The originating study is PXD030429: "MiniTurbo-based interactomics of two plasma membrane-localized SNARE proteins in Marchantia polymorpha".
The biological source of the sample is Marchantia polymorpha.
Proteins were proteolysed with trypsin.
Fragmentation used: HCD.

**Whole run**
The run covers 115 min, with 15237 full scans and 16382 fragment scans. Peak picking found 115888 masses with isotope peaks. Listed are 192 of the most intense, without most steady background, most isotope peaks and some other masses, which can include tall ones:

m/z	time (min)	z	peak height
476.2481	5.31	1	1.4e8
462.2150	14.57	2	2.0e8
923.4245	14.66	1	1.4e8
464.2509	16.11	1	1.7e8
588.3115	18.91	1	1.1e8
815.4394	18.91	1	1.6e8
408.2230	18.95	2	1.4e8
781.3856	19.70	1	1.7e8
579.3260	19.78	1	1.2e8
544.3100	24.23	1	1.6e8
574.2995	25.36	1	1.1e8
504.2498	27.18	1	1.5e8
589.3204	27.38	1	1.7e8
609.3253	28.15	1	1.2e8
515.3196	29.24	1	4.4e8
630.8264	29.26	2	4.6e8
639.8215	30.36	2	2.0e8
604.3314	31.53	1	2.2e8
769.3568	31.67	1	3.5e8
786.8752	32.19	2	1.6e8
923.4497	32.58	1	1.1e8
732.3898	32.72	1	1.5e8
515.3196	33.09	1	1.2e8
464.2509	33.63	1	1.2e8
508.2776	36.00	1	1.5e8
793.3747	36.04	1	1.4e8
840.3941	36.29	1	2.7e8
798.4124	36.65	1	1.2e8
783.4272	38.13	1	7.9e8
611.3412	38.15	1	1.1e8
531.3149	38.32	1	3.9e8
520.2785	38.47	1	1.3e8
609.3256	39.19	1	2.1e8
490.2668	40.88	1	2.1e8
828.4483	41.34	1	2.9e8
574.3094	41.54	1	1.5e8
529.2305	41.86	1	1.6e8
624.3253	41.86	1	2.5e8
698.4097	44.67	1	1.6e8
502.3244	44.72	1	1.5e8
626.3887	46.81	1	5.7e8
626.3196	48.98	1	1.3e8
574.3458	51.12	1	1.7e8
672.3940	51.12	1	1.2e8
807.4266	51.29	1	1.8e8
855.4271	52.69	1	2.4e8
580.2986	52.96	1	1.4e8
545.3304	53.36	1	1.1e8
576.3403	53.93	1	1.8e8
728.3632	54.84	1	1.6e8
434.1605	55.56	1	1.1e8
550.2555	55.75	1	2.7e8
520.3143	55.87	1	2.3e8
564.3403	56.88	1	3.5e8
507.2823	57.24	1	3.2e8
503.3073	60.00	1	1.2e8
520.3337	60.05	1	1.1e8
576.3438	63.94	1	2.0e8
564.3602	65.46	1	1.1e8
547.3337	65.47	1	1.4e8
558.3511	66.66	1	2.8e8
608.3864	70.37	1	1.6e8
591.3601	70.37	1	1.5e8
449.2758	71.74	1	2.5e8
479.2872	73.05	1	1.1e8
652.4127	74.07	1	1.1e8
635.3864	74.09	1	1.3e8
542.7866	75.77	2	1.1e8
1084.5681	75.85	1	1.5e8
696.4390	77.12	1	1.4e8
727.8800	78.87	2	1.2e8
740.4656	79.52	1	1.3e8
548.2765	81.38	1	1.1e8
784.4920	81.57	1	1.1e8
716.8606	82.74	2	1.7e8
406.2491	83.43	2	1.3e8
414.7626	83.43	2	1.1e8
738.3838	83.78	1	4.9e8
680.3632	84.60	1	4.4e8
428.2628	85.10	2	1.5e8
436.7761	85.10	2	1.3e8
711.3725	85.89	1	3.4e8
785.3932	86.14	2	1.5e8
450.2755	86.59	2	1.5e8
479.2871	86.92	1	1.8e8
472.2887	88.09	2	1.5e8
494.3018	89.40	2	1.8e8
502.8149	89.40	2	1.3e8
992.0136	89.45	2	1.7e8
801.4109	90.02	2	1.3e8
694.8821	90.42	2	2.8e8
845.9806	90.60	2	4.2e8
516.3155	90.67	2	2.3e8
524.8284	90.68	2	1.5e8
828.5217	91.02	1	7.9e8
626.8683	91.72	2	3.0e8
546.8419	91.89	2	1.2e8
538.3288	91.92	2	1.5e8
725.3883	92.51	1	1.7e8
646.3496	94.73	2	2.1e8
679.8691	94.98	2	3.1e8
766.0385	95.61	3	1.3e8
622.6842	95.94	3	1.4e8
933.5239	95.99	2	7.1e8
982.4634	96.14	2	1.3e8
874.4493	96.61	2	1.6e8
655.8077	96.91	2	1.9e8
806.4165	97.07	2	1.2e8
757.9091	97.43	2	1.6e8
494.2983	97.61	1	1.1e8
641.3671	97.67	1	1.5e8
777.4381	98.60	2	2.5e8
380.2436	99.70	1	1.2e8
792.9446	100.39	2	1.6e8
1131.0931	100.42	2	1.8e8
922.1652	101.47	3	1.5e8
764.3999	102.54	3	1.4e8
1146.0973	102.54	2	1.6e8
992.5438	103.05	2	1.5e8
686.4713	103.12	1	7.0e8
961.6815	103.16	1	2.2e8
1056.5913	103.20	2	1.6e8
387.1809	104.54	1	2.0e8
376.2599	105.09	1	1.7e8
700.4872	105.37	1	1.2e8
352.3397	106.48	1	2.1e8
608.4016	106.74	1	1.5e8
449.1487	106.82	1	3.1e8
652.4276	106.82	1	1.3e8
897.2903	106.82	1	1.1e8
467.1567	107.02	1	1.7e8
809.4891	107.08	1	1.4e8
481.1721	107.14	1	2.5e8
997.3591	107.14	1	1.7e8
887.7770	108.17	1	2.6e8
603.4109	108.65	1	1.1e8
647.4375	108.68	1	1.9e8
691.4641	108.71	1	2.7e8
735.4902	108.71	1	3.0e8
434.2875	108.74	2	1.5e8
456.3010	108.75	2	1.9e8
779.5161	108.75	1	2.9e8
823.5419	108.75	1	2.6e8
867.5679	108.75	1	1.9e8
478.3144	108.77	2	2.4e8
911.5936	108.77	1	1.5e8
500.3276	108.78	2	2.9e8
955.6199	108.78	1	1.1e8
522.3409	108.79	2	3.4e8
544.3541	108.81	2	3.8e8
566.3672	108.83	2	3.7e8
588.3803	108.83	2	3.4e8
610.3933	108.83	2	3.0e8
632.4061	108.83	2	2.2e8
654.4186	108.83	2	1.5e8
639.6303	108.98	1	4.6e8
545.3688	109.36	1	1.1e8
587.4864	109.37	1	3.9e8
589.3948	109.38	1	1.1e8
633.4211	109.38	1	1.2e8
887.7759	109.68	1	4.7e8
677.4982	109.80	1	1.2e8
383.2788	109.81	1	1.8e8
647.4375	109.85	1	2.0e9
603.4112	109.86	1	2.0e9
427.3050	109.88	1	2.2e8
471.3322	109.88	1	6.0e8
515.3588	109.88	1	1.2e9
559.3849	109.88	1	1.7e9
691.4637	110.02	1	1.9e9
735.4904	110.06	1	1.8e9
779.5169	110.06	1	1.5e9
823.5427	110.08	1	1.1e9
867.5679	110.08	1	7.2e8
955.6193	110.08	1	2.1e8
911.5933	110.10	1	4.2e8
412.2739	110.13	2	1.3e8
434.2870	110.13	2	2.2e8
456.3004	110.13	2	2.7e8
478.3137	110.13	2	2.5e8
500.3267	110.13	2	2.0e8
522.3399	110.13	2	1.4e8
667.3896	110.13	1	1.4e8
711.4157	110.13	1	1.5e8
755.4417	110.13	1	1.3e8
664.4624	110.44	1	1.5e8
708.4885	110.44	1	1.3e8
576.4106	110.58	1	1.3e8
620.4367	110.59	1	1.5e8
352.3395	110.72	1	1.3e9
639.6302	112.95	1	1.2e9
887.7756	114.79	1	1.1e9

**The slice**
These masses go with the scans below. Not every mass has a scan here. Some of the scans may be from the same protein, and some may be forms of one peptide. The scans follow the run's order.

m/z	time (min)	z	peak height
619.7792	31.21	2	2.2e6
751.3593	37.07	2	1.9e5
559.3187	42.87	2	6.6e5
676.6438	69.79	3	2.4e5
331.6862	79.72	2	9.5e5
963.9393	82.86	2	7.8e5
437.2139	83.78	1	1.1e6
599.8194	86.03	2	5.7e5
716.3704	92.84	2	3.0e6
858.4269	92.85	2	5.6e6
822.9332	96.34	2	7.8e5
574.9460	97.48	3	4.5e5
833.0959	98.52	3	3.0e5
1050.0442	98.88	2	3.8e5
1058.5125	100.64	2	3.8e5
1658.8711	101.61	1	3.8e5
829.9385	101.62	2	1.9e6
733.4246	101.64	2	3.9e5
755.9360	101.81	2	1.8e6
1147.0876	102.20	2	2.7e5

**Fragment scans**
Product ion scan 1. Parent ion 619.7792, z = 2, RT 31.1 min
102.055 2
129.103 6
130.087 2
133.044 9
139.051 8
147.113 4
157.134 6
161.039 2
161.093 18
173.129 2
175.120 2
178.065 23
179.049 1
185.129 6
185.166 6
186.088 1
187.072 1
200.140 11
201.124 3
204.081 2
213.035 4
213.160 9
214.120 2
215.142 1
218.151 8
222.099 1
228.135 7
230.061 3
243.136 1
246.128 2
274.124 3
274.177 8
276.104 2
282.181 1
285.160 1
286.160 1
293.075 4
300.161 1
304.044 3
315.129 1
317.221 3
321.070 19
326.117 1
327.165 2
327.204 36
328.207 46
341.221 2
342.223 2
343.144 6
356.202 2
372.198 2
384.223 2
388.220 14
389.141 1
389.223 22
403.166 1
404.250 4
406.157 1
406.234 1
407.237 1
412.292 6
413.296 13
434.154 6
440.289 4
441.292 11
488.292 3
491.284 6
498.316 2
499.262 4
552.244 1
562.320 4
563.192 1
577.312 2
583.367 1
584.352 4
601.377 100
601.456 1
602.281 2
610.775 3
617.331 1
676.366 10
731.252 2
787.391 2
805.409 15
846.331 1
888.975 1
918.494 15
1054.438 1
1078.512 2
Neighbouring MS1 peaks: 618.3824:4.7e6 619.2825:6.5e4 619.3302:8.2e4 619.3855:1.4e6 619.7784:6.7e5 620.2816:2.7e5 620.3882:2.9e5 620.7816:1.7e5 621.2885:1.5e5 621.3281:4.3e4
Fragment annotation:
147.113 → y1 +K
218.151 → y2 +A
317.221 → y3 +V
404.250 → y4 +S
491.284 → y5 +S
562.320 → y6 +A
676.366 → y7 +N
805.409 → y8 +E
918.494 → y9 +L
1078.512 → y10 +C[Carbamidomethyl]
321.070 → b2 +C[Carbamidomethyl]C[Carbamidomethyl]
434.154 → b3 +L
563.192 → b4 +E
129.103 → y1-H2O
130.087 → y1-NH3
200.140 → y2-H2O
201.124 → y2-NH3
787.391 → y8-H2O
731.252 → b6-NH3
133.044 → a1
293.075 → a2
406.157 → a3
610.775 → precursor-H2O++
315.129 → int. ENA
403.166 → int. C[Carbamidomethyl]LE
102.055 → Imm-E
What it could be:
1) C[Carbamidomethyl]C[Carbamidomethyl]LENASSVAK - confident
Source protein: RuBisCO large subunit-binding protein subunit beta, chloroplastic (AXG93_3040s1370, A0A176VZV5)

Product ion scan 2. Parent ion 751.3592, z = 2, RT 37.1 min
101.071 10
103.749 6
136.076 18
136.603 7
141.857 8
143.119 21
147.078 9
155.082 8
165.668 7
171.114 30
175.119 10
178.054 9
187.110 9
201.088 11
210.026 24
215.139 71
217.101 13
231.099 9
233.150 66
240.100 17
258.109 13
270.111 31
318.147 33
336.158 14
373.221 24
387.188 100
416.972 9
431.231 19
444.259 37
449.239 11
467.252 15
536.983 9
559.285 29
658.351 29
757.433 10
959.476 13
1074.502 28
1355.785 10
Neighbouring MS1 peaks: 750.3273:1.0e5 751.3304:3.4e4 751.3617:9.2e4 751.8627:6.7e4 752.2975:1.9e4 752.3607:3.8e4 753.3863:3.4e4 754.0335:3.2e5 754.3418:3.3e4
Fragment annotation:
175.119 → y1 +R
373.221 → y3 +PT
444.259 → y4 +A
559.285 → y5 +D
658.351 → y6 +V
757.433 → y7 +V
959.476 → y9 +DS
1074.502 → y10 +D
171.114 → b2 +VA
143.119 → a2
101.071 → Imm-Q
What it could be:
1) VAEQDDSVVDAPTR - confident
Source protein: Damage-control phosphatase ARMT1-like metal-binding domain-containing protein (AXG93_4542s1360, A0A176W2C0)

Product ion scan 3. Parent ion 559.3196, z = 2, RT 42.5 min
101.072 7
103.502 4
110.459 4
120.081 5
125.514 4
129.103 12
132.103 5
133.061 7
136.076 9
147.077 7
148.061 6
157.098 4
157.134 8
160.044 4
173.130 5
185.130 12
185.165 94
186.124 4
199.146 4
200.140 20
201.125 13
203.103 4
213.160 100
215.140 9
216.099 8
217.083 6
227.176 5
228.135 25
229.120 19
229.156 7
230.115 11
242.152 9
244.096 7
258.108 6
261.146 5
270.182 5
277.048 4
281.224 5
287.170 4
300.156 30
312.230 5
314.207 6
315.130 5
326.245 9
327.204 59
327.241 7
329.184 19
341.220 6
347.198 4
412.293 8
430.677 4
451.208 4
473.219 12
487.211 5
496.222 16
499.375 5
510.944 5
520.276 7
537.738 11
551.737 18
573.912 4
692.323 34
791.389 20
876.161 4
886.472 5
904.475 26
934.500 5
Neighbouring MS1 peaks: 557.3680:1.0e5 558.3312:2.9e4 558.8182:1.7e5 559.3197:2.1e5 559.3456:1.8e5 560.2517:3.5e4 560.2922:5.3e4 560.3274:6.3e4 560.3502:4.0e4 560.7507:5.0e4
Fragment annotation: nothing assigned
What it could be: no peptide assigned

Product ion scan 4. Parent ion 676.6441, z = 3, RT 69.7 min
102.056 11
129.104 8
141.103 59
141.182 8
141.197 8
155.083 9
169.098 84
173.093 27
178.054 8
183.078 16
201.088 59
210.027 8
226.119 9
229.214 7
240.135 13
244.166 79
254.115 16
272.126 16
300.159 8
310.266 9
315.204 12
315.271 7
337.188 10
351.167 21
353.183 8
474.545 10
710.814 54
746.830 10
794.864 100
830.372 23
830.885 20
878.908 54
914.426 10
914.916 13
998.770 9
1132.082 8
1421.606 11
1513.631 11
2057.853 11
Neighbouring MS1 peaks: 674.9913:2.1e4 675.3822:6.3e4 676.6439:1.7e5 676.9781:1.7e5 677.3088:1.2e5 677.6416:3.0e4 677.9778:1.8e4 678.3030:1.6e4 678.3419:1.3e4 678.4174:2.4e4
Fragment annotation: nothing assigned
What it could be: unassigned

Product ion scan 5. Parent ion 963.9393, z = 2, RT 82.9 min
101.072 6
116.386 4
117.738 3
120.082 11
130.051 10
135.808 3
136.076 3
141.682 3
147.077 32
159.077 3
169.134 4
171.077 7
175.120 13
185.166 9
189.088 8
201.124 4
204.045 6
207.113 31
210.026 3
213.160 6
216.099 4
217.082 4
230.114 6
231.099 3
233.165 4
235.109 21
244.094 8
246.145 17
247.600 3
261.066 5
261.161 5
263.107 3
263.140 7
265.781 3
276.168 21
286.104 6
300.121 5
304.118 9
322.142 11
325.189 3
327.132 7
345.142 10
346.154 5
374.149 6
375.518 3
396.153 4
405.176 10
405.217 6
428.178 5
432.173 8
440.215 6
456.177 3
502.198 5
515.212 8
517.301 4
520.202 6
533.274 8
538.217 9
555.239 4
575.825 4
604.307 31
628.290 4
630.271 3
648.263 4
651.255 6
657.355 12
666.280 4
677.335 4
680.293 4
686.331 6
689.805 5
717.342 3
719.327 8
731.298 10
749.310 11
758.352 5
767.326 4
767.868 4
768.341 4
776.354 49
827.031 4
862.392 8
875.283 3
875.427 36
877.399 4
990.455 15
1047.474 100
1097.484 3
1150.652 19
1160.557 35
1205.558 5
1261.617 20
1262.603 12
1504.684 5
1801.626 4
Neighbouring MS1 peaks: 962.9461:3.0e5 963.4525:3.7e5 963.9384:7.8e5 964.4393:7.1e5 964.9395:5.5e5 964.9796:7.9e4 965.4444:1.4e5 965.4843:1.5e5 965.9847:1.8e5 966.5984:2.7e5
Fragment annotation:
175.120 → y1 +R
276.168 → y2 +T
533.274 → y4 +QE
604.307 → y5 +A
776.354 → y7 +GD
875.427 → y8 +V
990.455 → y9 +D
1047.474 → y10 +G
1160.557 → y11 +I
1261.617 → y12 +T
1504.684 → y14 +DQ
235.109 → b2 +SF
322.142 → b3 +S
538.217 → b5 +TD
666.280 → b6 +Q
767.326 → b7 +T
758.352 → y7-H2O
686.331 → y13-H2O++
405.176 → b4-H2O
520.202 → b5-H2O
648.263 → b6-H2O
749.310 → b7-H2O
862.392 → b8-H2O
207.113 → a2
171.077 → int. ST-H2O
189.088 → int. ST
216.099 → int. DQ-CO
217.082 → int. TD
230.114 → int. QT
231.099 → int. ET
244.094 → int. DQ
286.104 → int. STD-H2O
304.118 → int. STD
327.132 → int. TDQ-H2O
345.142 → int. TDQ
432.173 → int. STDQ
101.072 → Imm-Q
120.082 → Imm-F
What it could be:
1) SFSTDQTIGDVGDAQETR - confident
Source protein: Fe2OG dioxygenase domain-containing protein (Mp_5g06530, A0AAF6BFL5)

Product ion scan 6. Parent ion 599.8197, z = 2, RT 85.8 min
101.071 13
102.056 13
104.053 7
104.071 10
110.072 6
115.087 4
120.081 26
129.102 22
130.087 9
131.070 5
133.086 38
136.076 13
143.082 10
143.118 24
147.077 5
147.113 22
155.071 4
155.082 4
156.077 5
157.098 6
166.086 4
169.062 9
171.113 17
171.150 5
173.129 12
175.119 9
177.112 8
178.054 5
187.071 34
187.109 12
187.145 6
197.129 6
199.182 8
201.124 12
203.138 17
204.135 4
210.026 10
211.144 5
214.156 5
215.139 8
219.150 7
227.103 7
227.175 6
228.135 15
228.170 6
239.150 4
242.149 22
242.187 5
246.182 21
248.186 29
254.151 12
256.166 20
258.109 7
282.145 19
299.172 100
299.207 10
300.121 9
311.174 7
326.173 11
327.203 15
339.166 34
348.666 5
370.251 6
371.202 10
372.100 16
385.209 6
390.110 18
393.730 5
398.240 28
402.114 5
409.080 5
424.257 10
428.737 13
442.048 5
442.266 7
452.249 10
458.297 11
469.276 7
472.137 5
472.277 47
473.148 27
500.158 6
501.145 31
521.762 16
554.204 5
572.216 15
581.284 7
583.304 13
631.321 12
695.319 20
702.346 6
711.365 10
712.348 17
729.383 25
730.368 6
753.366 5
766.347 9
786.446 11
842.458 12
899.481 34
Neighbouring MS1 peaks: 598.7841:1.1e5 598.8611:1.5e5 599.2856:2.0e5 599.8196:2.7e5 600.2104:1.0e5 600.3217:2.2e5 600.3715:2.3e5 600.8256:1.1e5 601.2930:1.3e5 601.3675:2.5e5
Fragment annotation:
147.113 → y1 +K
246.182 → y2 +V
472.277 → y4 +PE
729.383 → y6 +QE
842.458 → y7 +L
899.481 → y8 +G
187.071 → b2 +EG
129.102 → y1-H2O
130.087 → y1-NH3
228.170 → y2-H2O
583.304 → y5-H2O
711.365 → y6-H2O
712.348 → y6-NH3
169.062 → b2-H2O
282.145 → b3-H2O
339.166 → b4-H2O
452.249 → b5-H2O
581.284 → b6-NH3
102.056 → a1
228.135 → int. GLG
299.172 → int. GLQ
326.173 → int. PEV
101.071 → Imm-Q
What it could be:
1) EGLGLQEPEVK - confident
Source protein: Uncharacterized protein (AXG93_1712s1140, A0A176W166)

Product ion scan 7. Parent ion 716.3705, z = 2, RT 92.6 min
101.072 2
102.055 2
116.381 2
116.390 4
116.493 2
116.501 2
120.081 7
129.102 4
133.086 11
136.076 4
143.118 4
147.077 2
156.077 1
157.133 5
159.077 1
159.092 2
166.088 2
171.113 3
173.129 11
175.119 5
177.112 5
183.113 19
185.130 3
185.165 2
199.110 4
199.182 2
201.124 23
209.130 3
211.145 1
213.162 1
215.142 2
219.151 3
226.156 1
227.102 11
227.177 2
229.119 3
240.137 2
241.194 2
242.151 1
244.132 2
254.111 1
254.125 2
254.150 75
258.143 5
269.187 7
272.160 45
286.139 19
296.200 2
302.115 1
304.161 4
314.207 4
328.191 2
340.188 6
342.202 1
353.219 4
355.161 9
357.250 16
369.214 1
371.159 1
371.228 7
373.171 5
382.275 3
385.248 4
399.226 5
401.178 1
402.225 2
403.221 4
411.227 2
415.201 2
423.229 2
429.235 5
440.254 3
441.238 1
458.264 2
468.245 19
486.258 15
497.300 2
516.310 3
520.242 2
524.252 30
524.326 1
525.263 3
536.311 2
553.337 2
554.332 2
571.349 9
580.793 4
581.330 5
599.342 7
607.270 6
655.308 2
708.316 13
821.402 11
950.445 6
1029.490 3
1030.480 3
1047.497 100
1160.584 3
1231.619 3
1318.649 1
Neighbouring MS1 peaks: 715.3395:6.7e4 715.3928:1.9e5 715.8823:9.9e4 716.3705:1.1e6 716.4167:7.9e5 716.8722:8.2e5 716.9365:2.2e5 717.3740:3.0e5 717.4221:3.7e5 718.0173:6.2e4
Fragment annotation:
175.119 → y1 +R
304.161 → y2 +E
520.242 → y4 +SE
607.270 → y5 +S
708.316 → y6 +T
821.402 → y7 +L
950.445 → y8 +E
1047.497 → y9 +P
524.252 → y9++
1160.584 → y10 +L
580.793 → y10++
1231.619 → y11 +A
1318.649 → y12 +S
201.124 → b2 +LS
272.160 → b3 +A
385.248 → b4 +L
1029.490 → y9-H2O
1030.480 → y9-NH3
183.113 → b2-H2O
254.150 → b3-H2O
173.129 → a2
357.250 → a4
157.133 → int. AL-CO
159.077 → int. SA
185.130 → int. AL
199.110 → int. PE-CO
211.145 → int. LP
227.102 → int. PE
340.188 → int. LPE
369.214 → int. SALP
411.227 → int. ALPE
441.238 → int. PELT
102.055 → Imm-E
What it could be:
1) LSALPELTSSEER - confident
Source protein: Fe2OG dioxygenase domain-containing protein (Mp_5g06530, A0AAF6BFL5)

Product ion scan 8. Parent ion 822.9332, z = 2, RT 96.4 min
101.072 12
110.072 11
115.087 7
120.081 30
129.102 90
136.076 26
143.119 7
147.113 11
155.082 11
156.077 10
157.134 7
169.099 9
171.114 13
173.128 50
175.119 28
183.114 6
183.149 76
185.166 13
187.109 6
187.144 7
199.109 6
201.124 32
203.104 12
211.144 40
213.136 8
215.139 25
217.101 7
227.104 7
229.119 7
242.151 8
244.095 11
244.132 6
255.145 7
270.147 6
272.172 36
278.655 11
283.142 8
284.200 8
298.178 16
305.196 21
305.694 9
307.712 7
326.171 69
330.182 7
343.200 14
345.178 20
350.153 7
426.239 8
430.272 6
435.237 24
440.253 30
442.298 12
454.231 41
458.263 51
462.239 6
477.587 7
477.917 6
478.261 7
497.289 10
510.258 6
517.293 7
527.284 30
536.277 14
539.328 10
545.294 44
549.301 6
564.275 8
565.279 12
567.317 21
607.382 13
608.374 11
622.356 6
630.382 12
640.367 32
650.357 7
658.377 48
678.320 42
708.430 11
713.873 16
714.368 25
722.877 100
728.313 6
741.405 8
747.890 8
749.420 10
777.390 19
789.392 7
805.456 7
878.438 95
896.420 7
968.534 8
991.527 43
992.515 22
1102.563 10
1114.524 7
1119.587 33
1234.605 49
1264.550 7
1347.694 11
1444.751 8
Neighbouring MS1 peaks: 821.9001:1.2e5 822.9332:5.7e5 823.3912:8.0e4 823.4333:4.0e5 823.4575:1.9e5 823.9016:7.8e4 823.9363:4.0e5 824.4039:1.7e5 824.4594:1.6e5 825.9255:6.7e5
Fragment annotation:
175.119 → y1 +R
272.172 → y2 +P
435.237 → y3 +Y
564.275 → y4 +E
678.320 → y5 +N
777.390 → y6 +V
878.438 → y7 +T
991.527 → y8 +L
1119.587 → y9 +Q
1234.605 → y10 +D
1347.694 → y11 +L
1444.751 → y12 +P
722.877 → y12++
201.124 → b2 +SL
298.178 → b3 +P
255.145 → y2-NH3
1102.563 → y9-NH3
713.873 → y12-H2O++
714.368 → y12-NH3++
183.114 → b2-H2O
749.420 → b7-H2O
173.128 → a2
326.171 → int. PLD
343.200 → int. QLT
454.231 → int. PLDQ
567.317 → int. PLDQL
101.072 → Imm-Q
136.076 → Imm-Y
What it could be:
1) SLPLDQLTVNEYPR - confident
Source protein: Fe2OG dioxygenase domain-containing protein (Mp_5g06530, A0AAF6BFL5)

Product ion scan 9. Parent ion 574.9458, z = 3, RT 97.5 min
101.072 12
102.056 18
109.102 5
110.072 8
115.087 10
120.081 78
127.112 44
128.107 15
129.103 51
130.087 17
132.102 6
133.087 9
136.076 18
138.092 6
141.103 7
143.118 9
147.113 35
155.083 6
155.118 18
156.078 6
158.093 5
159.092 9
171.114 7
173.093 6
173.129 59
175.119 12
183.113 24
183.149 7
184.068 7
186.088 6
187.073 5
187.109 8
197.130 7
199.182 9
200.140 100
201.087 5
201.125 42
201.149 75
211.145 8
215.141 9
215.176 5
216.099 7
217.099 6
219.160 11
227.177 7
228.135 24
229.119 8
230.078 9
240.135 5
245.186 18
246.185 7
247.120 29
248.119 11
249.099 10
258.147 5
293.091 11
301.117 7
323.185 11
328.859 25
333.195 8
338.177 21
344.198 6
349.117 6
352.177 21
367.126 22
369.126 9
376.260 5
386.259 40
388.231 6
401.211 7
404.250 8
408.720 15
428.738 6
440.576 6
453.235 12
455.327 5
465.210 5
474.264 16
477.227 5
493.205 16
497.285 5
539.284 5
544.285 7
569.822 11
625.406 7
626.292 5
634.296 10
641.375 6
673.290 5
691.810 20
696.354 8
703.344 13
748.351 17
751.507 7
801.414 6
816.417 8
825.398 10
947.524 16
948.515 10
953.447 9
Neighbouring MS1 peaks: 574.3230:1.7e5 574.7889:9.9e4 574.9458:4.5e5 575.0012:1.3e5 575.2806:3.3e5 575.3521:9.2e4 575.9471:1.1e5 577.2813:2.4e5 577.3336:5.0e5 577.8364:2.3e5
Fragment annotation:
147.113 → y1 +K
404.250 → y3 +KE
696.354 → y5 +YE
825.398 → y6 +E
953.447 → y7 +Q
477.227 → y7++
634.296 → y10++ +NAE
691.810 → y11++ +D
748.351 → y12++ +I
228.135 → b2 +NL
129.103 → y1-H2O
130.087 → y1-NH3
258.147 → y2-H2O
200.140 → a2
101.072 → Imm-Q
102.056 → Imm-E
136.076 → Imm-Y
What it could be:
1) NLIDNAEQEYEKEK - confident
Source protein: RuBisCO large subunit-binding protein subunit beta, chloroplastic (AXG93_3040s1370, A0A176VZV5)

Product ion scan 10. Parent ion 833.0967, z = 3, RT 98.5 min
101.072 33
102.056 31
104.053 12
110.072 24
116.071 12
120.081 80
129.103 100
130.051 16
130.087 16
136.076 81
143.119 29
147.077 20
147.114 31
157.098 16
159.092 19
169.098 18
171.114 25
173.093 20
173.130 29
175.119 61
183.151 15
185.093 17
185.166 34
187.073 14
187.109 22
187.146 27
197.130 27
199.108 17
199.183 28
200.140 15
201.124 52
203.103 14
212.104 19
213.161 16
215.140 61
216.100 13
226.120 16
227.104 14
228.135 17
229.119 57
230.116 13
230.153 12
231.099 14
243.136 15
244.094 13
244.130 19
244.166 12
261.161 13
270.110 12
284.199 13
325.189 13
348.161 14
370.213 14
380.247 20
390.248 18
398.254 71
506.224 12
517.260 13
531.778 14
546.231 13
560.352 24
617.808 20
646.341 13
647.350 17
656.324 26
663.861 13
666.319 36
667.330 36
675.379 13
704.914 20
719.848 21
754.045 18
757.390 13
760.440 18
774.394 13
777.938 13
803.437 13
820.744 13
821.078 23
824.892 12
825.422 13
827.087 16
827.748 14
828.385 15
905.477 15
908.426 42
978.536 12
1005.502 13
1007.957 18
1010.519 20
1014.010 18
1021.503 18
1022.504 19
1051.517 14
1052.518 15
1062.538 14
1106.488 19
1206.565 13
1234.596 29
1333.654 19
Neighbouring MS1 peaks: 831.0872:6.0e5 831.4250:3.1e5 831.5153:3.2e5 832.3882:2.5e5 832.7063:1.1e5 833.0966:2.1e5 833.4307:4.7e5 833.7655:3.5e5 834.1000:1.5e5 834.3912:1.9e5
Fragment annotation:
175.119 → y1 +R
390.248 → y3 +SK
560.352 → y5 +AV
675.379 → y6 +D
803.437 → y7 +Q
1062.538 → y10 +GTT
531.778 → y10++
1234.596 → y12 +GD
617.808 → y12++
1333.654 → y13 +V
667.330 → y13++
774.394 → y15++ +TI
229.119 → b2 +VE
1051.517 → b9
517.260 → b9-H2O++
201.124 → a2
827.087 → precursor-H2O+++
101.072 → Imm-Q
102.056 → Imm-E
136.076 → Imm-Y
1052.518 → b9 M+1
What it could be:
1) VELTKDYTTIVGDGTTQDAVSKR - confident
Source protein: RuBisCO large subunit-binding protein subunit beta, chloroplastic (AXG93_3040s1370, A0A176VZV5)

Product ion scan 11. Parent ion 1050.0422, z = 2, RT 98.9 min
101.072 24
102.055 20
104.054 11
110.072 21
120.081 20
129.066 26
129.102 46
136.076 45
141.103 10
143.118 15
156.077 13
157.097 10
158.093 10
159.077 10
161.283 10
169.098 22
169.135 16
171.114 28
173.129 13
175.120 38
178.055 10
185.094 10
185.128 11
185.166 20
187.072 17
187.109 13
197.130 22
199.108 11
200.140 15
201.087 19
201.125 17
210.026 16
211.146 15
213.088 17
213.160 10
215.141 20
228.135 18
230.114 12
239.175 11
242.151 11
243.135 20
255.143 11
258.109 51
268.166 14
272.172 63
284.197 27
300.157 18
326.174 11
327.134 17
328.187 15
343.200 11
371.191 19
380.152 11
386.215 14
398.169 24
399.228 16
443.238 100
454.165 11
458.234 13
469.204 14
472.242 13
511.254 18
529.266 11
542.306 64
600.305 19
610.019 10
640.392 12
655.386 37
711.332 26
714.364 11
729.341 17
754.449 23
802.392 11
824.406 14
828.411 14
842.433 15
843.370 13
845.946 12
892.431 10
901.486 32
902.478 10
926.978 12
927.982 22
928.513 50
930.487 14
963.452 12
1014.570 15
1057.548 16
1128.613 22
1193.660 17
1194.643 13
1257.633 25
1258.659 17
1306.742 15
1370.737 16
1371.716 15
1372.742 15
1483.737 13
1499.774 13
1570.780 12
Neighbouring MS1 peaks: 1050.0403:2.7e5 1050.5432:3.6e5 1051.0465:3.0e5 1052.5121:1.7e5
Fragment annotation:
175.120 → y1 +R
272.172 → y2 +P
386.215 → y3 +N
443.238 → y4 +G
542.306 → y5 +V
655.386 → y6 +I
754.449 → y7 +V
901.486 → y8 +M[Oxidation]
1014.570 → y9 +L
1128.613 → y10 +N
1370.737 → y12 +LE
1499.774 → y13 +E
129.066 → b2 +AG
258.109 → b3 +E
371.191 → b4 +L
529.266 → b6 +SA
600.305 → b7 +A
729.341 → b8 +E
842.433 → b9 +L
158.093 → y1-NH3
255.143 → y2-NH3
1193.660 → y11-CH4SO
1306.742 → y12-CH4SO
511.254 → b6-H2O
711.332 → b8-H2O
824.406 → b9-H2O
101.072 → a2
230.114 → a3
343.200 → a4
300.157 → int. GEL
102.055 → Imm-E
104.054 → Imm-M
What it could be:
1) AGELSAAELENLM[Oxidation]VIVGNPR - confident
Source protein: 40S ribosomal protein S18 (AXG93_3884s1150, A0A176W9K1)

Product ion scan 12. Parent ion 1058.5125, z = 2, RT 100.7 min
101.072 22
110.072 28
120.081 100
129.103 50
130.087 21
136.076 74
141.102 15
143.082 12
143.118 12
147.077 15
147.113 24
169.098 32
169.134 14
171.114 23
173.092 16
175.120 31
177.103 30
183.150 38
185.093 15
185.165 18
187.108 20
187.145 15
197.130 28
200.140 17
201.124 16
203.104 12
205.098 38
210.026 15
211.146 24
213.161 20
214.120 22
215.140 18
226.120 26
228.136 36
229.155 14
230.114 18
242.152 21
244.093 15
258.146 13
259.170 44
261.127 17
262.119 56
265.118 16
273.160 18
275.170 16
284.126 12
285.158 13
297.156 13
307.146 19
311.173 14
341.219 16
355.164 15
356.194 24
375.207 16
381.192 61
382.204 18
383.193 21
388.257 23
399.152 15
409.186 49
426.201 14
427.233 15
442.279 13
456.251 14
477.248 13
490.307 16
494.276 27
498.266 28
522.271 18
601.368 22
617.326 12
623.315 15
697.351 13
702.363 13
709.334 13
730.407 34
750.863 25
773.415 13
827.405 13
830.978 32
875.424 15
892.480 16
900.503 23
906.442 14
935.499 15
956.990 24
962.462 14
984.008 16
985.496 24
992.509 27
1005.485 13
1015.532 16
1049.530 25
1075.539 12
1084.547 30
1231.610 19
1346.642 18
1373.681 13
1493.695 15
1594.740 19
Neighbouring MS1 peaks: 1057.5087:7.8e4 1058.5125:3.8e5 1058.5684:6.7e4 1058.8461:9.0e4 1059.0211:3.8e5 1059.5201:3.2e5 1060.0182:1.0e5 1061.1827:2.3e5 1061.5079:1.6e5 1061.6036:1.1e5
Fragment annotation:
147.113 → y1 +K
275.170 → y2 +Q
388.257 → y3 +L
601.368 → y5 +NV
730.407 → y6 +E
900.503 → y8 +AV
1015.532 → y9 +D
1231.610 → y11 +SE
1346.642 → y12 +D
1493.695 → y13 +F
1594.740 → y14 +T
205.098 → b2 +GF
262.119 → b3 +G
409.186 → b4 +F
522.271 → b5 +I
623.315 → b6 +T
129.103 → y1-H2O
130.087 → y1-NH3
258.146 → y2-NH3
177.103 → a2
381.192 → a4
494.276 → a5
1049.530 → precursor-H2O++
341.219 → int. VLQ
101.072 → Imm-Q
120.081 → Imm-F
What it could be:
1) GFGFITFDSEDAVENVLQK - confident
Source protein: RRM domain-containing protein (AXG93_3617s1200, A0A176WDB5)

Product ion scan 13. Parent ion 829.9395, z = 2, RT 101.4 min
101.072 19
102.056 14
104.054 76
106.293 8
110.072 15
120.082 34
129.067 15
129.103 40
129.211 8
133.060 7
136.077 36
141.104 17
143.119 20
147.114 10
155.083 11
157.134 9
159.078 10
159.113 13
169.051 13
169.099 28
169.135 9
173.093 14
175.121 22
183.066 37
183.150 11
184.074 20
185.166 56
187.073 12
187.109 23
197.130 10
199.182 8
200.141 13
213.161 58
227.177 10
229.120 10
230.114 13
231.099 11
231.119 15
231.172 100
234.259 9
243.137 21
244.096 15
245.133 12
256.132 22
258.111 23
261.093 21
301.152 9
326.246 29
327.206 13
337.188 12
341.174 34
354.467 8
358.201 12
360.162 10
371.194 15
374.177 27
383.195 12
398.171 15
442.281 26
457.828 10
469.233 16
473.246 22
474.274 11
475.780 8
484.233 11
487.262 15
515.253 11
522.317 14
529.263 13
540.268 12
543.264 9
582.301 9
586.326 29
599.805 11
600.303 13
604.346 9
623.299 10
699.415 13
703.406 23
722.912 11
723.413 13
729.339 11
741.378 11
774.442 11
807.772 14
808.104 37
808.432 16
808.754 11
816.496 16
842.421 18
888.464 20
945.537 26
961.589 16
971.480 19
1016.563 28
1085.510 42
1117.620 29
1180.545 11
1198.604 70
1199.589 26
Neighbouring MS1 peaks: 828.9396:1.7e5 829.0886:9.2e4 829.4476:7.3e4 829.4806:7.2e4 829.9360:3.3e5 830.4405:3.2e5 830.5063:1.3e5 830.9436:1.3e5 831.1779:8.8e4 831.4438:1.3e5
Compared with scan 11, the neutral mass is about 440.21 Da lighter. Recurring here: scan 11's b2, b3, b4, b6, b7, b8 and b9.
Fragment annotation:
231.172 → y2 +IV
129.067 → b2 +AG
258.111 → b3 +E
371.194 → b4 +L
529.263 → b6 +SA
600.303 → b7 +A
729.339 → b8 +E
842.421 → b9 +L
971.480 → b10 +E
1085.510 → b11 +N
1198.604 → b12 +L
213.161 → y2-H2O
582.301 → b7-H2O
101.072 → a2
230.114 → a3
102.056 → Imm-E
104.054 → Imm-M
What it could be:
1) AGELSAAELENLMVIV - confident
Source protein: 40S ribosomal protein S18 (AXG93_3884s1150, A0A176W9K1)

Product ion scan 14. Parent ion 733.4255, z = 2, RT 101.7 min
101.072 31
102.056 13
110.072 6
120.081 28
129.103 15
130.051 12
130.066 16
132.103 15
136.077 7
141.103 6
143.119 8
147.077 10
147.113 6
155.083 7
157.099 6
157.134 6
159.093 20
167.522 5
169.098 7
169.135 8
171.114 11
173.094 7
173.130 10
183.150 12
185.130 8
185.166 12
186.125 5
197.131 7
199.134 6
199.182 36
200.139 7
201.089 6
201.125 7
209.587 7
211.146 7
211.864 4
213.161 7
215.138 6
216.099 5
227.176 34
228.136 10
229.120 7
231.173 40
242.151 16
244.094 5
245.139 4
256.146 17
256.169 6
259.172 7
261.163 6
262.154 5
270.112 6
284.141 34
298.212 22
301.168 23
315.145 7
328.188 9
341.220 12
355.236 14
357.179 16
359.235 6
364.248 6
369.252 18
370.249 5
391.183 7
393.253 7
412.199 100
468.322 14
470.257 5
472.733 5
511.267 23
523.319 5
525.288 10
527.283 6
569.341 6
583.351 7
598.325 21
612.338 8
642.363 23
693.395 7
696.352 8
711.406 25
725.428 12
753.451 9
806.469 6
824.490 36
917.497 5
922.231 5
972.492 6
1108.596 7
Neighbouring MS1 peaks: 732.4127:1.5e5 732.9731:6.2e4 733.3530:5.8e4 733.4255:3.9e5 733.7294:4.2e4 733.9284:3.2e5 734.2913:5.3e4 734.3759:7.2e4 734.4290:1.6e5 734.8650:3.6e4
Fragment annotation:
132.103 → y1 +L
231.173 → y2 +V
359.235 → y3 +Q
642.363 → y5 +PW
227.176 → b2 +LL
298.212 → b3 +A
369.252 → b4 +A
468.322 → b5 +V
583.351 → b6 +D
711.406 → b7 +Q
824.490 → b8 +L
213.161 → y2-H2O
341.220 → y3-H2O
693.395 → b7-H2O
806.469 → b8-H2O
199.182 → a2
242.151 → int. AAV
256.169 → int. LAA
355.236 → int. LAAV
357.179 → int. DQL
412.199 → int. PWQ
511.267 → int. PWQV
525.288 → int. QLPW
101.072 → Imm-Q
159.093 → Imm-W
What it could be:
1) LLAAVDQLPWQVL - confident
Source protein: Fe2OG dioxygenase domain-containing protein (Mp_5g06530, A0AAF6BFL5)

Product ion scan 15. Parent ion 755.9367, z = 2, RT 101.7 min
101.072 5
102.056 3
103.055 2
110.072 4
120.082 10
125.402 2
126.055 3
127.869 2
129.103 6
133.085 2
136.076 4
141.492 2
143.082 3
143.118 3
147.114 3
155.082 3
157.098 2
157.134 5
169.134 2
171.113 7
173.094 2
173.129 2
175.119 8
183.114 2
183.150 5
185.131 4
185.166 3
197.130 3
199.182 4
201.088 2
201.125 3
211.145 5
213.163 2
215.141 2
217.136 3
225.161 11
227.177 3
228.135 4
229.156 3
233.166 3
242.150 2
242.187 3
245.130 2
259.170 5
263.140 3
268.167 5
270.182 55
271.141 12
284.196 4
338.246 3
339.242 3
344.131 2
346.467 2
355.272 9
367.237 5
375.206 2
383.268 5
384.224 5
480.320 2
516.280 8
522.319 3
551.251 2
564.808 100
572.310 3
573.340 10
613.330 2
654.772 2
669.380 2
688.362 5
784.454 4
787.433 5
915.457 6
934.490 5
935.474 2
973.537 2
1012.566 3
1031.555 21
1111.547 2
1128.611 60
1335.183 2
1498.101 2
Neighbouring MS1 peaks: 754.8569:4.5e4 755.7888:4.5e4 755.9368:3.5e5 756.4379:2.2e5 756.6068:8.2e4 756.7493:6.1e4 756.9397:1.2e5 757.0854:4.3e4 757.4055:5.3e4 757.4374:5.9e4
Fragment annotation:
175.119 → y1 +R
573.340 → y5
688.362 → y6 +D
787.433 → y7 +V
1031.555 → y9 +PF
516.280 → y9++
1128.611 → y10 +P
564.808 → y10++
171.113 → b2 +LG
270.182 → b3 +V
383.268 → b4 +L
480.320 → b5 +P
143.118 → a2
242.187 → a3
355.272 → a4
129.103 → int. GV-CO
157.098 → int. GV
183.150 → int. LP-CO
185.166 → int. VL-CO
211.145 → int. LP
213.163 → int. VL
217.136 → int. PF-CO
245.130 → int. PF
367.237 → int. GVLP
102.056 → Imm-E
120.082 → Imm-F
What it could be:
1) LGVLPPFVDAVVER - confident
Source protein: Fe2OG dioxygenase domain-containing protein (Mp_5g06530, A0AAF6BFL5)

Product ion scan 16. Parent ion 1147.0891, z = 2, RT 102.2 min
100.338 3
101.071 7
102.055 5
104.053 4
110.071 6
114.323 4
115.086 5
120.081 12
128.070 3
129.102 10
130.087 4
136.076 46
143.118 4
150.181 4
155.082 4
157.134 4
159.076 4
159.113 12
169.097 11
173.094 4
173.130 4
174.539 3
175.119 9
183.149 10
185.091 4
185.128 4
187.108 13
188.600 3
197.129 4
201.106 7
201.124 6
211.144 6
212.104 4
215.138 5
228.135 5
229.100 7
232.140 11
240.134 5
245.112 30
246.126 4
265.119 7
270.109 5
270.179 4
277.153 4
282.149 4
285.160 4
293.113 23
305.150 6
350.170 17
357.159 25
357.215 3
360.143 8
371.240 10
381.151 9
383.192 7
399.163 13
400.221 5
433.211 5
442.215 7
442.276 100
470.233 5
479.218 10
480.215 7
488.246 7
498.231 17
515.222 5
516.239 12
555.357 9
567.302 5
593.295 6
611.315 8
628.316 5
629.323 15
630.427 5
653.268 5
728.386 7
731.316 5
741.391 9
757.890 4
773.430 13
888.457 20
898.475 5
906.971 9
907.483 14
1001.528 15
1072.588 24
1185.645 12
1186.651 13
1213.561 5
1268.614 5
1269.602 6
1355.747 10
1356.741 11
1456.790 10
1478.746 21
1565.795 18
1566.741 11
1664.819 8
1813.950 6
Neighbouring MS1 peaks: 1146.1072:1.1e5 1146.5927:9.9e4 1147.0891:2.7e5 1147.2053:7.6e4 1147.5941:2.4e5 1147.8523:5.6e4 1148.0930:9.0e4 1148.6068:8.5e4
Fragment annotation:
175.119 → y1 +R
371.240 → y3 +PV
1268.614 → y10
1478.746 → y12 +PL
1565.795 → y13 +S
159.076 → b2 +SA
516.239 → b7
629.323 → b8 +L
728.386 → b9 +V
399.163 → b6-H2O
498.231 → b7-H2O
611.315 → b8-H2O
488.246 → a7
270.179 → int. GVL
102.055 → Imm-E
120.081 → Imm-F
136.076 → Imm-Y
What it could be:
1) SAGGSGVLVSPLTYIFDEEPVR - probable
Source protein: ATP phosphoribosyltransferase (AXG93_1468s1020, A0A176W443)
Likely also present: SVYEPMQTGLIAIDSMIPIGR (2+, m/z 1146.10): b2 187.108, y2 232.140, b3 350.170, y4 442.276, y5 555.357, y7 773.430, y8 888.457

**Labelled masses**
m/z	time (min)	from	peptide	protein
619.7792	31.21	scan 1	C[Carbamidomethyl]C[Carbamidomethyl]LENASSVAK	RuBisCO large subunit-binding protein subunit beta, chloroplastic (A0A176VZV5)
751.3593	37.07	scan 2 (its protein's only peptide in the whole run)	VAEQDDSVVDAPTR	Damage-control phosphatase ARMT1-like metal-binding domain-containing protein (A0A176W2C0) (rests on one peptide)
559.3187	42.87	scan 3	not assigned	-
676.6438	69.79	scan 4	not assigned	-
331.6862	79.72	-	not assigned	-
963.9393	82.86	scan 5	SFSTDQTIGDVGDAQETR	Fe2OG dioxygenase domain-containing protein (A0AAF6BFL5)
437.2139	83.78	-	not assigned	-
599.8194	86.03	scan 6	EGLGLQEPEVK	Uncharacterized protein (A0A176W166)
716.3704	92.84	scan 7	LSALPELTSSEER	Fe2OG dioxygenase domain-containing protein (A0AAF6BFL5)
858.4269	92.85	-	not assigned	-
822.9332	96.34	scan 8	SLPLDQLTVNEYPR	Fe2OG dioxygenase domain-containing protein (A0AAF6BFL5)
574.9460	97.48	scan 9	NLIDNAEQEYEKEK	RuBisCO large subunit-binding protein subunit beta, chloroplastic (A0A176VZV5)
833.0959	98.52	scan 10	VELTKDYTTIVGDGTTQDAVSKR	RuBisCO large subunit-binding protein subunit beta, chloroplastic (A0A176VZV5)
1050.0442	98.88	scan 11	AGELSAAELENLM[Oxidation]VIVGNPR	40S ribosomal protein S18 (A0A176W9K1)
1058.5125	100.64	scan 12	GFGFITFDSEDAVENVLQK	RRM domain-containing protein (A0A176WDB5)
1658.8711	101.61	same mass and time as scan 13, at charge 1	AGELSAAELENLMVIV	40S ribosomal protein S18 (A0A176W9K1)
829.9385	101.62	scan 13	AGELSAAELENLMVIV	40S ribosomal protein S18 (A0A176W9K1)
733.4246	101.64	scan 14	LLAAVDQLPWQVL	Fe2OG dioxygenase domain-containing protein (A0AAF6BFL5)
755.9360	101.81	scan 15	LGVLPPFVDAVVER	Fe2OG dioxygenase domain-containing protein (A0AAF6BFL5)
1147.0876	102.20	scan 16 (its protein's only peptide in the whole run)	SAGGSGVLVSPLTYIFDEEPVR	ATP phosphoribosyltransferase (A0A176W443) (rests on one peptide)

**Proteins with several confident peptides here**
- Scans 1, 9 and 10: 3 peptides of RuBisCO large subunit-binding protein subunit beta, chloroplastic (AXG93_3040s1370, A0A176VZV5). These scans cover residues 390-412, 418-431 and 572-582 of its 613 residues.
- Scans 5, 7, 8, 14 and 15: 5 peptides of Fe2OG dioxygenase domain-containing protein (Mp_5g06530, A0AAF6BFL5). These scans cover residues 144-156, 181-221 and 409-426 of its 763 residues.
- Scans 11 and 13: 2 peptides of 40S ribosomal protein S18 (AXG93_3884s1150, A0A176W9K1). These scans cover residues 56-75 of its 152 residues.